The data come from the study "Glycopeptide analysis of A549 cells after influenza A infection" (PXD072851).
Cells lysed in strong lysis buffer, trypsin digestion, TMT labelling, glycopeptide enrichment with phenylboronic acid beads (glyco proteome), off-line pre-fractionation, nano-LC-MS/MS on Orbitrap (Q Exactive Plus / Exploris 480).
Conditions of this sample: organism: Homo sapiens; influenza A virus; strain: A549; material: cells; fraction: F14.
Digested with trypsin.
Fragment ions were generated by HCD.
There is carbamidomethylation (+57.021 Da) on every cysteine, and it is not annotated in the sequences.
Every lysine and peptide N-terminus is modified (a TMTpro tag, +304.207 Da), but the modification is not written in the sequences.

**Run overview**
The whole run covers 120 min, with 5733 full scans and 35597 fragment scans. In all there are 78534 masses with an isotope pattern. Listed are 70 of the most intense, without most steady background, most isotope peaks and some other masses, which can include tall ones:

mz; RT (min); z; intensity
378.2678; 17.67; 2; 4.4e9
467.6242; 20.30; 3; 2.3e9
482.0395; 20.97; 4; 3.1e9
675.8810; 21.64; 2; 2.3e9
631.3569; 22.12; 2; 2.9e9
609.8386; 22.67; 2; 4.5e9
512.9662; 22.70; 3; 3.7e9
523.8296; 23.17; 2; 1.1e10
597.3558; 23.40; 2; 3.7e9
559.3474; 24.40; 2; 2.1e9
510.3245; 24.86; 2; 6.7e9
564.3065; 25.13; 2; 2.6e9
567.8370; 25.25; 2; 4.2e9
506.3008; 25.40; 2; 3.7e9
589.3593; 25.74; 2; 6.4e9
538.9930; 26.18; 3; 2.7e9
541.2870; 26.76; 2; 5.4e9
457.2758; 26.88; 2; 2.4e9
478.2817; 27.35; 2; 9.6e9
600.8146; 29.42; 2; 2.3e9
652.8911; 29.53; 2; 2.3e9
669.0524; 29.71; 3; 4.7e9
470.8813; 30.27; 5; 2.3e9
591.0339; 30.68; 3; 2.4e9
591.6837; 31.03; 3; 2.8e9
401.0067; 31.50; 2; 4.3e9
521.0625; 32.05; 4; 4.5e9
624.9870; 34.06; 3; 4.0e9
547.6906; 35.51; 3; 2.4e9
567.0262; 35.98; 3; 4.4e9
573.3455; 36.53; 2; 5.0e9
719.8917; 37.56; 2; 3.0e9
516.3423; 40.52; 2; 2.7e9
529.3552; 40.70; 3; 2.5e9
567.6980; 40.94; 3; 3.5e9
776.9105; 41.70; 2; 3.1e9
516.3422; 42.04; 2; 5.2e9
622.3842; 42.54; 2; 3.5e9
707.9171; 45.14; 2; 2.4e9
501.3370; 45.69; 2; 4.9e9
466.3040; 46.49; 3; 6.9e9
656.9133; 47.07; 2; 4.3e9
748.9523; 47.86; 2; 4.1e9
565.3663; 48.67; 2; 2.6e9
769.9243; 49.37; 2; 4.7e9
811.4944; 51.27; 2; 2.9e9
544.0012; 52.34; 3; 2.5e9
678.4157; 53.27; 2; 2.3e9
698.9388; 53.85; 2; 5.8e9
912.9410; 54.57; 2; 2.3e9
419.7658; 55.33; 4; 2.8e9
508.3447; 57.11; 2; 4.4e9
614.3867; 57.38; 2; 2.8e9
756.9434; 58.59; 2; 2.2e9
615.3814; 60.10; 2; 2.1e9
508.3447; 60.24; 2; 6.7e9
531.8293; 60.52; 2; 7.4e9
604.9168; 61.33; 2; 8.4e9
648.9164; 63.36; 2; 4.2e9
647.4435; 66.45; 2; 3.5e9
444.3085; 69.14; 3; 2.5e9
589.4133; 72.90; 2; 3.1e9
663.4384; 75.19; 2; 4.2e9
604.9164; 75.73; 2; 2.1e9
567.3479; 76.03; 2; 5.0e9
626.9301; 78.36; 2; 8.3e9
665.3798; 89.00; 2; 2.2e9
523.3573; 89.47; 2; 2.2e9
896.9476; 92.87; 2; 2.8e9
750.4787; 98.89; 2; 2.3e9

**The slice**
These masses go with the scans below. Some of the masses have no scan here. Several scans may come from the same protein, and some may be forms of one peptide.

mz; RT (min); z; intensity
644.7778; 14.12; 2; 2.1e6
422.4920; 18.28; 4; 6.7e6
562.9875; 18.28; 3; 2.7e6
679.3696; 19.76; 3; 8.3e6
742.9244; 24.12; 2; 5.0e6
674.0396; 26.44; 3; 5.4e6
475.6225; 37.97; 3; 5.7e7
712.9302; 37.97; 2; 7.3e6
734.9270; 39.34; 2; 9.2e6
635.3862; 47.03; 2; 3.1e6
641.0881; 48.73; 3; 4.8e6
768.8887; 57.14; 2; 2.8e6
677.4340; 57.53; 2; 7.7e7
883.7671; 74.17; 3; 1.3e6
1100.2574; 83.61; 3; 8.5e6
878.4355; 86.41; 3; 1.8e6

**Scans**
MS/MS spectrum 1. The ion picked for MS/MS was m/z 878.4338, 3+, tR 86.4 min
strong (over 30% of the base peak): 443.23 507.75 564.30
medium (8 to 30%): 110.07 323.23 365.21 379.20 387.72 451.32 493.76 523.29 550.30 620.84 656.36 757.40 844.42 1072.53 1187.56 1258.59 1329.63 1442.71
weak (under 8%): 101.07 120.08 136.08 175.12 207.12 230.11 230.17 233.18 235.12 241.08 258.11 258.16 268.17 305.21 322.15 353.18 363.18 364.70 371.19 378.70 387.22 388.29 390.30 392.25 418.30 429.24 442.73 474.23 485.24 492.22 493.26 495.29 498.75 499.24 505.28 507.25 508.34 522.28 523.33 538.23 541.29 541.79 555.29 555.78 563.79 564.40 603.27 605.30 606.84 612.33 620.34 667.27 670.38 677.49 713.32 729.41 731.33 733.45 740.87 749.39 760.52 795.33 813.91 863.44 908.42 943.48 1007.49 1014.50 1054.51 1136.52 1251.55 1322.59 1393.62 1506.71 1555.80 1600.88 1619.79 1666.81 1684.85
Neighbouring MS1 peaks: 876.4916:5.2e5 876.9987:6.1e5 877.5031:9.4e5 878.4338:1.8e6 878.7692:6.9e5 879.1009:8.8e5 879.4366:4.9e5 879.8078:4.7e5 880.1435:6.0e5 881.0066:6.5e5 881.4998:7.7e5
Top hit: SMPHQEILAADEVLQESEM(+15.99)R, confident
Source protein: Zinc finger protein 148 (ZNF148, Q9UQR1)
Marked peaks: imm. Q = 101.07; imm. H = 110.07; y1 = 175.12; PH-CO internal = 207.12; QE-CO internal = 230.11; PH internal = 235.12; QE internal = 258.11; y2-CH4SO = 258.16; intact tag = 305.21; y2 = 322.15; QEI-H2O internal = 353.18; PHQ internal = 363.18; QEI internal = 371.19; b4++ = 379.20; b1 = 392.25; b5++ = 443.23; y4-CH4SO = 474.23; PHQE internal = 492.22; a2 = 495.29; b6-H2O++ = 498.75; b6-NH3++ = 499.24; b2-H2O = 505.28; b6++ = 507.75; b2 = 523.29; y4 = 538.23; b7-H2O++ = 555.29; b7-NH3++ = 555.78; b7++ = 564.30; y5-CH4SO = 603.27; PHQEI internal = 605.30; b8-NH3++ = 612.33; b3 = 620.34; b8++ = 620.84; b9++ = 656.36; y5 = 667.27; a4 = 729.41; y6-CH4SO = 731.33; b11-NH3++ = 740.87; b11++ = 749.39; b4 = 757.40; y6 = 795.33; b12++ = 813.91; y7-CH4SO = 844.42; b13++ = 863.44; y7 = 908.42; y8-CH4SO = 943.48; y8 = 1007.49; b6 = 1014.50; y9-CH4SO = 1072.53; y9 = 1136.52; y10-CH4SO = 1187.56; y10 = 1251.55; y11-CH4SO = 1258.59; y11 = 1322.59; y12-CH4SO = 1329.63; y12 = 1393.62; y13-CH4SO = 1442.71; y13 = 1506.71; y14-CH4SO = 1555.80; y14 = 1619.79; y15-CH4SO = 1684.85

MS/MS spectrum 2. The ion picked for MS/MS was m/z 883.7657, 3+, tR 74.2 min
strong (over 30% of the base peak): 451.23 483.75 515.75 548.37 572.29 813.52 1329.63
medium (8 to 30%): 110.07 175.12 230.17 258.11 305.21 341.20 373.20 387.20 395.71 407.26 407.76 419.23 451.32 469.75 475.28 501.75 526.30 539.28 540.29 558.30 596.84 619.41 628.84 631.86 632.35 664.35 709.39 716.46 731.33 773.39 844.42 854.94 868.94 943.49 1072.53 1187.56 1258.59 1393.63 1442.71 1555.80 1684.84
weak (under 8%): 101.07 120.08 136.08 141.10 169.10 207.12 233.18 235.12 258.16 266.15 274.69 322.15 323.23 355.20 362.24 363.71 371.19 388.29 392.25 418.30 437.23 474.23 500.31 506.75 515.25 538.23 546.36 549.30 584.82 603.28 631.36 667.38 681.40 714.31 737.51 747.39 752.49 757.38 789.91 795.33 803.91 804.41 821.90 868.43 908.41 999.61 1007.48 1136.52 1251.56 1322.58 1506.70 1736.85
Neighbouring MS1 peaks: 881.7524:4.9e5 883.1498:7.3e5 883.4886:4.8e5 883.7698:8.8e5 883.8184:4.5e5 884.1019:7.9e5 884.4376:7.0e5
Relative to scan 1, the neutral mass is about 16.00 Da heavier. Shared peaks include scan 1's y6, y7, y8, y9, y10, y11, y12 and y13. Moved by the same mass, divided by the ion's charge: scan 1's b2 to 539.28, b4 to 773.39, b4++ to 387.20, b5++ to 451.23, b6++ to 515.75.
Top hit: SM(+15.99)PHQEILAADEVLQESEM(+15.99)R, confident
Source protein: Zinc finger protein 148 (ZNF148, Q9UQR1)
Marked peaks: imm. Q = 101.07; imm. H = 110.07; y1 = 175.12; AAD internal = 258.11; y2-CH4SO = 258.16; intact tag = 305.21; y2 = 322.15; QEI internal = 371.19; b4++ = 387.20; b1 = 392.25; b5++ = 451.23; y4-CH4SO = 474.23; b2-CH4SO = 475.28; b6-H2O++ = 506.75; b6++ = 515.75; y4 = 538.23; b2 = 539.28; b7++ = 572.29; y5-CH4SO = 603.28; b8++ = 628.84; b9++ = 664.35; b4-CH4SO = 709.39; y6-CH4SO = 731.33; b11++ = 757.38; b4 = 773.39; y6 = 795.33; b12++ = 821.90; y7-CH4SO = 844.42; y7 = 908.41; y8-CH4SO = 943.49; y8 = 1007.48; y9-CH4SO = 1072.53; y9 = 1136.52; y10-CH4SO = 1187.56; y10 = 1251.56; y11-CH4SO = 1258.59; y11 = 1322.58; y12-CH4SO = 1329.63; y12 = 1393.63; y13-CH4SO = 1442.71; y13 = 1506.70; y14-CH4SO = 1555.80; y15-CH4SO = 1684.84

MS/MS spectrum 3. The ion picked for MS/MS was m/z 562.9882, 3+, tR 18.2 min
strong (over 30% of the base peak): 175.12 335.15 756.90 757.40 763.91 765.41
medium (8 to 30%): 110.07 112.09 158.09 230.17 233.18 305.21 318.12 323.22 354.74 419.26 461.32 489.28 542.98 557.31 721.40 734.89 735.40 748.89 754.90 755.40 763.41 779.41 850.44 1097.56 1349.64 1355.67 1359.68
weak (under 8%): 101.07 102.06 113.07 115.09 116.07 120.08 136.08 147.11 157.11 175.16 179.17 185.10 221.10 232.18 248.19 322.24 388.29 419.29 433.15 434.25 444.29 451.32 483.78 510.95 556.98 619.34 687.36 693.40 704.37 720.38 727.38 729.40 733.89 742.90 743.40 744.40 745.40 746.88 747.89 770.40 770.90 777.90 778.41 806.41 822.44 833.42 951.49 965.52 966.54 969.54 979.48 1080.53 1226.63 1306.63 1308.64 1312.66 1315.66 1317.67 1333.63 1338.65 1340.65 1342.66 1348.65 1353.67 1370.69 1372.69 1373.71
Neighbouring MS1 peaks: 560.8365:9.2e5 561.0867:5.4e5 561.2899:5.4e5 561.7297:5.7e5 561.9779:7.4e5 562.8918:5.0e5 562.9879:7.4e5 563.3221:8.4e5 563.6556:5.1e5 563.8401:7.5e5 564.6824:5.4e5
Top hit: REMEEKTR, unlikely / RMEEETKR, unlikely
The fragments do not clearly separate these candidates.
Marked peaks (top candidate): imm. E = 102.06; imm. R-NH3 = 112.09; y1-H2O = 157.11; y1-NH3 = 158.09; y1 = 175.12; intact tag = 305.21; y3++ = 354.74; y4++ = 419.26; b1 = 461.32; y5++ = 483.78; prec-H2O+++ = 556.98; prec-NH3+++ = 557.31; a3 = 693.40; b3-NH3 = 704.37; b3 = 721.40; a4 = 822.44; b4-NH3 = 833.42; b4 = 850.44; a5 = 951.49; y5 = 966.54; b5 = 979.48; y7 = 1226.63

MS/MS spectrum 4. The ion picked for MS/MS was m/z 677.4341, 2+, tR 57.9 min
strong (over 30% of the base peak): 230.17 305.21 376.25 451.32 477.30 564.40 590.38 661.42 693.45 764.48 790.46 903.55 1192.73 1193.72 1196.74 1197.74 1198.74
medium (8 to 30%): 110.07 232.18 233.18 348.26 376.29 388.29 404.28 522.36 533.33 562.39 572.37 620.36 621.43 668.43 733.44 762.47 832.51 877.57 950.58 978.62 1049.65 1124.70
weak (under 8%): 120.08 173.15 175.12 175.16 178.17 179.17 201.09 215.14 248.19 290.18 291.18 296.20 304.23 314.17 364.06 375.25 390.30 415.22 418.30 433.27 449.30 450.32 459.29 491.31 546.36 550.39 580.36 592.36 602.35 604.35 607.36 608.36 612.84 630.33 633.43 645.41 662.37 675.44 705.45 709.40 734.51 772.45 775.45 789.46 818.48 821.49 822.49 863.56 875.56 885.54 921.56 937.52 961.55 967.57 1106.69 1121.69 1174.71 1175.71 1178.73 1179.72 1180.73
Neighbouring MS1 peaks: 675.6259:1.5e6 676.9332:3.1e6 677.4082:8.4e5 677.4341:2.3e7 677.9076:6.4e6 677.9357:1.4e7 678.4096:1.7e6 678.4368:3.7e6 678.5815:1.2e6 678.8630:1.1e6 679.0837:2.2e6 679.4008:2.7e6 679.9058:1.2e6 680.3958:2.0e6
Top hit: VSEIVAK, confident
Source protein: Heat shock 70 kDa protein 4L (HSPA4L, O95757)
Marked peaks: intact tag = 305.21; a1 = 376.29; b1 = 404.28; y1 = 451.32; b2 = 491.31; y2 = 522.36; a3 = 592.36; b3-H2O = 602.35; b3 = 620.36; y3 = 621.43; prec-H2O++ = 668.43; a4 = 705.45; b4 = 733.44; y4 = 734.51; b5 = 832.51; y5 = 863.56; a6 = 875.56; b6-H2O = 885.54; b6 = 903.55; y6 = 950.58

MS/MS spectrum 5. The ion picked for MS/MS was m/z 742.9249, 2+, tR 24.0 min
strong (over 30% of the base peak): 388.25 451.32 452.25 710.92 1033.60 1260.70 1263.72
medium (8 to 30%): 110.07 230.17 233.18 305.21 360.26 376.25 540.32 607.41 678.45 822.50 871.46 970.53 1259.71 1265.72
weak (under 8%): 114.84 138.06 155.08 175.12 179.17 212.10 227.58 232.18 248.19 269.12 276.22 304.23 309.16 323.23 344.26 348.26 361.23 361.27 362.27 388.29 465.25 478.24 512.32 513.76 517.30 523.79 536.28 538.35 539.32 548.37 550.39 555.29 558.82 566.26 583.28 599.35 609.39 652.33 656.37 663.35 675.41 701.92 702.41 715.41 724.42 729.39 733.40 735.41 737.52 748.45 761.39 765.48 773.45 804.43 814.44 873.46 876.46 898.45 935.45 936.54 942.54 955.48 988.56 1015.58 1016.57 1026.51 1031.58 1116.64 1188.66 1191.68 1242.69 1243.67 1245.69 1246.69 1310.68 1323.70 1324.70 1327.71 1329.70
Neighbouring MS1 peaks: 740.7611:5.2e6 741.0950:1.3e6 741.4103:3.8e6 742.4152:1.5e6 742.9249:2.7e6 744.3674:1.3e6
Top hit: M(+15.99)PNGSAGVK, confident
Source protein: Heat shock 70 kDa protein 4L (HSPA4L, O95757)
Marked peaks: PNG internal = 269.12; intact tag = 305.21; y1 = 451.32; b1 = 452.25; y8++ = 517.30; y2 = 550.39; b3-CH4SO = 599.35; y3 = 607.41; b4-CH4SO = 656.37; b3 = 663.35; y4 = 678.45; prec-CH4SO++ = 710.92; y5-NH3 = 748.45; y5 = 765.48; b6-CH4SO = 814.44; y6 = 822.50; b7-CH4SO = 871.46; b7 = 935.45; y7 = 936.54; b8-CH4SO = 970.53; y8-H2O = 1015.58; y8-NH3 = 1016.57; y8 = 1033.60

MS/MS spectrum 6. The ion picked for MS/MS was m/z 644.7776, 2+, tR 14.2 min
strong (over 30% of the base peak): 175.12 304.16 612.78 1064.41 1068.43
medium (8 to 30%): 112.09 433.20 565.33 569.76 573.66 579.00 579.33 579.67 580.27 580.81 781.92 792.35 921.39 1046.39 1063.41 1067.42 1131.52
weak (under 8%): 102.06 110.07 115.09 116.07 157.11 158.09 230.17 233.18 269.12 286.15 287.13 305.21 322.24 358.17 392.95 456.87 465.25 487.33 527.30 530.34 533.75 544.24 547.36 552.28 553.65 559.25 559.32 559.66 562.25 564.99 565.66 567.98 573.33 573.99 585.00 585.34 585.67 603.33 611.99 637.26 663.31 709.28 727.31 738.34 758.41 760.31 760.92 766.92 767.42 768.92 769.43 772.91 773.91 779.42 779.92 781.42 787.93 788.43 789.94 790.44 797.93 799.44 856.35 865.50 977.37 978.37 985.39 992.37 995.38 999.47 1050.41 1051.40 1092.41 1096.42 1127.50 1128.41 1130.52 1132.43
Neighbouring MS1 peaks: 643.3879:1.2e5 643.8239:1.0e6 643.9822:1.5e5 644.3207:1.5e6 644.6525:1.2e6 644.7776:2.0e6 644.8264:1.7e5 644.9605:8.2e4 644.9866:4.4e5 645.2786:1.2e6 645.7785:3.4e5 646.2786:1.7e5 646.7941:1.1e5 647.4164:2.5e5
Top hit: CDM(+15.99)EEER, confident
Source protein: Ras-related protein Rab-3B (RAB3B, P20337)
Marked peaks: imm. E = 102.06; imm. R-NH3 = 112.09; y1-H2O = 157.11; y1-NH3 = 158.09; y1 = 175.12; y2-H2O = 286.15; y2-NH3 = 287.13; y2 = 304.16; intact tag = 305.21; y3 = 433.20; b1 = 465.25; y4-H2O = 544.24; a2 = 552.28; y4 = 562.25; b2 = 580.27; prec-CH4SO++ = 612.78; b3-CH4SO = 663.31; y5 = 709.28; b3 = 727.31; y6-CH4SO = 760.31; b4-CH4SO = 792.35; b4 = 856.35; b5-CH4SO = 921.39; b5 = 985.39; b6-H2O = 1096.42

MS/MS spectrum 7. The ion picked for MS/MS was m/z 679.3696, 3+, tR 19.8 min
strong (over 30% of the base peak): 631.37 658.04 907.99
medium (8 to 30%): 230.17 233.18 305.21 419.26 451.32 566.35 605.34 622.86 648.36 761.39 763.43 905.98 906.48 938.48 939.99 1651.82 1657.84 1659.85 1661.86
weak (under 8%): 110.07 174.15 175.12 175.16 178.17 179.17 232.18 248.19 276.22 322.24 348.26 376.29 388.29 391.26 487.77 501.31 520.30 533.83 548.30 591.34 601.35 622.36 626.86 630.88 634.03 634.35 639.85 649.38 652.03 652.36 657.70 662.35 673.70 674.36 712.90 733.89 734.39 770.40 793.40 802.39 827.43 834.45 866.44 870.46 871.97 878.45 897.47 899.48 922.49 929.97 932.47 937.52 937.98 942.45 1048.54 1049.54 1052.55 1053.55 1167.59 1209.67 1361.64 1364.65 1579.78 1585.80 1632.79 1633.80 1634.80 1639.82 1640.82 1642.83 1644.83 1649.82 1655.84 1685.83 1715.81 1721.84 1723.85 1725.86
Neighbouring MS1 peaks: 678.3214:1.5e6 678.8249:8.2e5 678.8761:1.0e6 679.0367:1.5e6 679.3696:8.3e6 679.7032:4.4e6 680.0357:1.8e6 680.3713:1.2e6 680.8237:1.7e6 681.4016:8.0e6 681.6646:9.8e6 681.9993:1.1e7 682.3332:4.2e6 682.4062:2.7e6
Top hit: NENKDNM(+15.99)DK, probable
Source protein: Heat shock 70 kDa protein 4L (HSPA4L, O95757)
Marked peaks: intact tag = 305.21; a1 = 391.26; b1 = 419.26; y1 = 451.32; a2 = 520.30; b2 = 548.30; y2 = 566.35; b5++ = 605.34; a3 = 634.35; y3-CH4SO = 649.38; prec-CH4SO+++ = 658.04; b3 = 662.35; prec-NH3+++ = 673.70; y4-CH4SO = 763.43; b8++ = 793.40; y4 = 827.43; y5-CH4SO = 878.45; y5 = 942.45; b5 = 1209.67

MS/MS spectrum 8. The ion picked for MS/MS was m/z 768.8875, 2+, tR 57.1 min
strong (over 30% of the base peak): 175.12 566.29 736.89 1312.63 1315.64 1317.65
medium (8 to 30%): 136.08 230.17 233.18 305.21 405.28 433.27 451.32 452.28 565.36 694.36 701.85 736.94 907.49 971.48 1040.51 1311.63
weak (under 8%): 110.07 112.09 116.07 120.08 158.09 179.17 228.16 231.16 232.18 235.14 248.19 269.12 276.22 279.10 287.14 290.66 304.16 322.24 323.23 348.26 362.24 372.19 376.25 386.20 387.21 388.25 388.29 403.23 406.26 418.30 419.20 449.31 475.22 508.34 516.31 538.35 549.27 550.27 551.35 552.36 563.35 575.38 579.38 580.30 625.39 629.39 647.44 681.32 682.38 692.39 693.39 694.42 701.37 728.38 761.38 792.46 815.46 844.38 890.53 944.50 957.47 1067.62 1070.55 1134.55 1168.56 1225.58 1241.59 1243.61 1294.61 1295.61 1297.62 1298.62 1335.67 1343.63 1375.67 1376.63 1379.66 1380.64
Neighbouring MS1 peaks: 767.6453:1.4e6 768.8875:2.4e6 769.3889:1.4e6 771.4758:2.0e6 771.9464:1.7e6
Top hit: QM(+15.99)LYDYVER, confident
Source protein: DNA polymerase delta subunit 3 (POLD3, Q15054)
Marked peaks: imm. R-NH3 = 112.09; imm. Y = 136.08; y1-NH3 = 158.09; y1 = 175.12; y2-NH3 = 287.14; y2 = 304.16; intact tag = 305.21; y3-NH3 = 386.20; y3 = 403.23; a1 = 405.28; b1 = 433.27; b2-CH4SO = 516.31; y4-NH3 = 549.27; y4 = 566.29; b3-CH4SO = 629.39; y5 = 681.32; b3 = 693.39; prec-CH4SO++ = 736.89; b4-CH4SO = 792.46; y6 = 844.38; b5-CH4SO = 907.49; y7 = 957.47; b5 = 971.48; y8-CH4SO = 1040.51; b6-CH4SO = 1070.55; b6 = 1134.55

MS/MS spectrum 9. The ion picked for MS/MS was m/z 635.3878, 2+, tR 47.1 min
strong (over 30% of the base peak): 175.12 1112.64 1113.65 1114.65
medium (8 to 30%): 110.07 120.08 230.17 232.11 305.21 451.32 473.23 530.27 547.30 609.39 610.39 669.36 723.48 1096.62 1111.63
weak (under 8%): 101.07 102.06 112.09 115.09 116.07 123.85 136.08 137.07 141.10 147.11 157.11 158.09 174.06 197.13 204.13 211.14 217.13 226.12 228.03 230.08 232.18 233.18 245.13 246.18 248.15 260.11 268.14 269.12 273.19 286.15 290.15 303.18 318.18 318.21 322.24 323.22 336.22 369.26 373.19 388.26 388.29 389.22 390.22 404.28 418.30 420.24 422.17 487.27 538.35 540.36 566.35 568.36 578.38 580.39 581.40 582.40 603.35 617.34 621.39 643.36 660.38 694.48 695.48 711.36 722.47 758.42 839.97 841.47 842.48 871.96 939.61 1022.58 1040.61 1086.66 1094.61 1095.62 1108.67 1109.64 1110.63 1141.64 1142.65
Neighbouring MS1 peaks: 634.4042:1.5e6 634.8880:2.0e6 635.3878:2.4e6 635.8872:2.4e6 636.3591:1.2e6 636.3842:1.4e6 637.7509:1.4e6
Top hit: unknown

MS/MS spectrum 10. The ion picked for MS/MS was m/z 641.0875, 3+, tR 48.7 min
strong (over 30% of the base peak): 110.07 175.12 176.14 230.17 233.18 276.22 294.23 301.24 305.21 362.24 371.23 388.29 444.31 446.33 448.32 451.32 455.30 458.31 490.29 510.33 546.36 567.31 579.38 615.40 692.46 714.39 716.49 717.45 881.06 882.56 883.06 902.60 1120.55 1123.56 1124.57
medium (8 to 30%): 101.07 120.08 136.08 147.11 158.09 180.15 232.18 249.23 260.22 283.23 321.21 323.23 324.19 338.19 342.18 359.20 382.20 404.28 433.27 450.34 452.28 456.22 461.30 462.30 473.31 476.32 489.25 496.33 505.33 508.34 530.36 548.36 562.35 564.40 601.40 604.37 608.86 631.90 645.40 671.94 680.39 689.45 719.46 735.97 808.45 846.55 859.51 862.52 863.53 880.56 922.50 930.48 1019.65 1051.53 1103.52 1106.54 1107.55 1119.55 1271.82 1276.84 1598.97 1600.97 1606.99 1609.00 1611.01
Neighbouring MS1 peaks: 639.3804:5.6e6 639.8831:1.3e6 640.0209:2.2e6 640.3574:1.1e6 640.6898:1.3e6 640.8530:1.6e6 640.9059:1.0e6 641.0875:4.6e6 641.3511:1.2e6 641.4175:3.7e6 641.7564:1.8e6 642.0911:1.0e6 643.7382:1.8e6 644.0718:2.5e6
Top hit: GQPKPILQK, confident
Source protein: Adenomatous polyposis coli protein (APC, P25054)
Marked peaks: imm. Q = 101.07; intact tag = 305.21; b1 = 362.24; y1 = 451.32; a2 = 462.30; b2 = 490.29; b4++ = 510.33; y2-NH3 = 562.35; y2 = 579.38; b6++ = 615.40; b7++ = 671.94; y3 = 692.46; y7++ = 716.49; b8++ = 735.97; y5 = 902.60; b4 = 1019.65

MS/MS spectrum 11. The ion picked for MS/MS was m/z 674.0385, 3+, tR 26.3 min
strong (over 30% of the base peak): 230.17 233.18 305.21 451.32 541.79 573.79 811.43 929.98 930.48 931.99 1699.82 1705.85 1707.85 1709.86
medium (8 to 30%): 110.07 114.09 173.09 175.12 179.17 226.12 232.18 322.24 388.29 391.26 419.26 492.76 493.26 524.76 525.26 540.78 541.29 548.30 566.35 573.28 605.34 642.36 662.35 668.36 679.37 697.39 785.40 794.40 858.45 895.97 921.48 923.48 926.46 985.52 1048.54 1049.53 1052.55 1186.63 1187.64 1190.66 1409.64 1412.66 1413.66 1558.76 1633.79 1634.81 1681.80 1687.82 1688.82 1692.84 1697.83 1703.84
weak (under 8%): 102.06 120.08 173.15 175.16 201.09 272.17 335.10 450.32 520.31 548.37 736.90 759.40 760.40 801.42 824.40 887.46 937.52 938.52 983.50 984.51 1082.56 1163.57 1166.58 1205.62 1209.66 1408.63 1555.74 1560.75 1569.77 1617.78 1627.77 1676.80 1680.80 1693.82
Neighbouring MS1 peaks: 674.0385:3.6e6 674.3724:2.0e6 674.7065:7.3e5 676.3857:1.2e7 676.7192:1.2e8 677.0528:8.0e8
Compared with scan 7, this peptide measures about 15.99 Da lighter. Shared peaks include that scan's b1, b2, b5, b5++, y1 and y2. Shifted by that mass, divided by the ion's charge: scan 7's b8++ to 785.40, y4 to 811.43, y5 to 926.46.
Top hit: NENKDNMDK, confident
Source protein: Heat shock 70 kDa protein 4L (HSPA4L, O95757)
Marked peaks: imm. E = 102.06; intact tag = 305.21; a1 = 391.26; b1 = 419.26; y1 = 451.32; a2 = 520.31; b2 = 548.30; y2 = 566.35; b5++ = 605.34; prec-NH3+++ = 668.36; y3-H2O = 679.37; y3 = 697.39; y7++ = 736.90; b8++ = 785.40; y4-NH3 = 794.40; y8++ = 801.42; y4 = 811.43; y5 = 926.46; b5 = 1209.66; b8 = 1569.77

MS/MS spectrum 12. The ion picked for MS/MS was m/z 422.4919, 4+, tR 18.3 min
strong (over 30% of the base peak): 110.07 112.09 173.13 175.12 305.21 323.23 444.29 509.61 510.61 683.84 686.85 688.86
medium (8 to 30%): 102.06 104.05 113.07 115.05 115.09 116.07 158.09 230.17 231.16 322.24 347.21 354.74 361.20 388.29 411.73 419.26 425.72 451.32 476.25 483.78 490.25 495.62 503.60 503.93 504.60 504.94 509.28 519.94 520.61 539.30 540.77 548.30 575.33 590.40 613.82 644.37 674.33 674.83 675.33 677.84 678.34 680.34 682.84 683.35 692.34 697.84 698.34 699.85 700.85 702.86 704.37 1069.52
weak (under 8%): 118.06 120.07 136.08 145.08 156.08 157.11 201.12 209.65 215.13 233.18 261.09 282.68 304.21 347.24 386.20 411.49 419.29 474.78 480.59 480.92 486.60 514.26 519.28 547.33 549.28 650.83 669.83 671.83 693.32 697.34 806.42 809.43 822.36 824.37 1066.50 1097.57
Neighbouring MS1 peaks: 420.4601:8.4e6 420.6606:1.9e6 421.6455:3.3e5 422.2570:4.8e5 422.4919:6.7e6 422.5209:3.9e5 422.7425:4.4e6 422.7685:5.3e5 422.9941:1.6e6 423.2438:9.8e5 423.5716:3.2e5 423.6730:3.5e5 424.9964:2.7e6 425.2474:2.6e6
Top hit: RMEEETKR, probable
Source protein: Phosphatidylinositol transfer protein alpha isoform (PITPNA, Q00169)
Marked peaks: imm. E = 102.06; imm. M = 104.05; imm. R-NH3 = 112.09; y1-H2O = 157.11; y1-NH3 = 158.09; y1 = 175.12; b1++ = 231.16; y2++ = 304.21; intact tag = 305.21; y3++ = 354.74; b3++ = 361.20; y4++ = 419.26; b4++ = 425.72; y5-H2O++ = 474.78; y5++ = 483.78; b5++ = 490.25; y6-H2O++ = 539.30; b6++ = 540.77; y6++ = 548.30; b2-NH3 = 575.33; y2-NH3 = 590.40; y7++ = 613.82; b3-NH3 = 704.37

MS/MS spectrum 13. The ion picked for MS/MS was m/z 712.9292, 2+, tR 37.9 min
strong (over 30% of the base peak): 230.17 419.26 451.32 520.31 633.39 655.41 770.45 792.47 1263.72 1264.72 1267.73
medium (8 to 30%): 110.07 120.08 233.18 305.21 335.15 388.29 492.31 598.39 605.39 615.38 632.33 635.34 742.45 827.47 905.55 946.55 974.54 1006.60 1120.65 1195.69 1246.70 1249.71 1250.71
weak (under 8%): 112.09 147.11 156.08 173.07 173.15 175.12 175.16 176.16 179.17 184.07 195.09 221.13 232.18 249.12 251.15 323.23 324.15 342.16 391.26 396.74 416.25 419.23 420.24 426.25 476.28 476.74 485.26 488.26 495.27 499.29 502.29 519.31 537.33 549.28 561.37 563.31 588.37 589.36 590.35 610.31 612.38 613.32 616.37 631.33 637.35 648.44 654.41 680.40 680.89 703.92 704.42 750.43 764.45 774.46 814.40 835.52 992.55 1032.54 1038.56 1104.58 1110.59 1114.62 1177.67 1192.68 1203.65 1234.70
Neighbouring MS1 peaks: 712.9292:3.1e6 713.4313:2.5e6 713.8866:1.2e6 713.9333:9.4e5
Top hit: NTIHGFK, confident
Source protein: Heat shock 70 kDa protein 4L (HSPA4L, O95757)
Marked peaks: imm. H = 110.07; imm. F = 120.08; HG internal = 195.09; IH internal = 251.15; intact tag = 305.21; HGF internal = 342.16; a1 = 391.26; y4++ = 396.74; b1 = 419.26; y1 = 451.32; a2 = 492.31; b2-H2O = 502.29; b2 = 520.31; y2 = 598.39; a3 = 605.39; b3-H2O = 615.38; b3-NH3 = 616.37; b3 = 633.39; y3 = 655.41; prec-H2O++ = 703.92; prec-NH3++ = 704.42; a4 = 742.45; b4 = 770.45; y4-H2O = 774.46; y4 = 792.47; b5 = 827.47; y5 = 905.55; a6 = 946.55; b6 = 974.54; y6 = 1006.60

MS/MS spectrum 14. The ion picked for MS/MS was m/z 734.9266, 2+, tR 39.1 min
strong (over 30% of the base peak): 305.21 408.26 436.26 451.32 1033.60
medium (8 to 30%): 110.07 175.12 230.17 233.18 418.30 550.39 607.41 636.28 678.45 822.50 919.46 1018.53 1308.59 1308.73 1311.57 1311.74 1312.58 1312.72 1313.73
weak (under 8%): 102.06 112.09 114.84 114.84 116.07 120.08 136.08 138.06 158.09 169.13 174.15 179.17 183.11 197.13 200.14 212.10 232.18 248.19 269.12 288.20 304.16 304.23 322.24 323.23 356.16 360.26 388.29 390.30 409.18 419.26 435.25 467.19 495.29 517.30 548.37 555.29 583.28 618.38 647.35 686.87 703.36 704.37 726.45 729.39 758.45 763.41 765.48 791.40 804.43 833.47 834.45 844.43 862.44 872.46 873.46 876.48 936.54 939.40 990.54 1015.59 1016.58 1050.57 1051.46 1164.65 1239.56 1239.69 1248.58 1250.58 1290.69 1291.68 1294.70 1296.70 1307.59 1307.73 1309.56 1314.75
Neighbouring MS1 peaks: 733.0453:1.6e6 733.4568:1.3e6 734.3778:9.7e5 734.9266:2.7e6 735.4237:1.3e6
Relative to scan 5, this peptide measures about 16.00 Da lighter. Recurring here: scan 5's y2, y3, y4, y5, y6, y7, y8 and y8++. Shifted by that mass: scan 5's b1 to 436.26, b3 to 647.35, b7 to 919.46.
Top hit: MPNGSAGVK, confident
Source protein: Heat shock 70 kDa protein 4L (HSPA4L, O95757)
Marked peaks: PN internal = 212.10; PNG internal = 269.12; intact tag = 305.21; PNGS internal = 356.16; a1 = 408.26; b1 = 436.26; y1 = 451.32; y8++ = 517.30; y2 = 550.39; y3 = 607.41; b3 = 647.35; y4 = 678.45; b4 = 704.37; a5 = 763.41; y5 = 765.48; b5 = 791.40; y6 = 822.50; a6 = 834.45; b6-H2O = 844.43; b6 = 862.44; b7 = 919.46; y7 = 936.54; a8 = 990.54; y8-H2O = 1015.59; y8-NH3 = 1016.58; b8 = 1018.53; y8 = 1033.60

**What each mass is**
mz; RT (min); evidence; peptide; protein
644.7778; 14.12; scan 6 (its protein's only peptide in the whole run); CDM(+15.99)EEER; RAB3B (rests on one peptide)
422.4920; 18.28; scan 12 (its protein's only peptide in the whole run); RMEEETKR; PITPNA (rests on one peptide)
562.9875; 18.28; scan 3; REMEEKTR (only a guess); -
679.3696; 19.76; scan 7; NENKDNM(+15.99)DK; HSPA4L
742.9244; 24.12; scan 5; M(+15.99)PNGSAGVK; HSPA4L
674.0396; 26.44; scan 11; NENKDNMDK; HSPA4L
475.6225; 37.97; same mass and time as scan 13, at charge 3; NTIHGFK; HSPA4L
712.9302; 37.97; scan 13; NTIHGFK; HSPA4L
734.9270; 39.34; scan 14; MPNGSAGVK; HSPA4L
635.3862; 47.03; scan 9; no label; -
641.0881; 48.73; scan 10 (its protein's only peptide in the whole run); GQPKPILQK; APC (rests on one peptide)
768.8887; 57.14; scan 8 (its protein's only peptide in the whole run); QM(+15.99)LYDYVER; POLD3 (rests on one peptide)
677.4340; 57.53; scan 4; VSEIVAK; HSPA4L
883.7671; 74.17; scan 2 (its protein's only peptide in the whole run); SM(+15.99)PHQEILAADEVLQESEM(+15.99)R; ZNF148 (rests on one peptide)
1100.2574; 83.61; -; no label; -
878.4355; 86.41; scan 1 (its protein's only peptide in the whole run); SMPHQEILAADEVLQESEM(+15.99)R; ZNF148 (rests on one peptide)

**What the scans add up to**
- Scans 4, 5, 7, 11, 13 and 14: 4 peptides of Heat shock 70 kDa protein 4L (HSPA4L, O95757). These scans cover residues 62-68, 94-102, 520-528 and 768-774 of its 839 residues.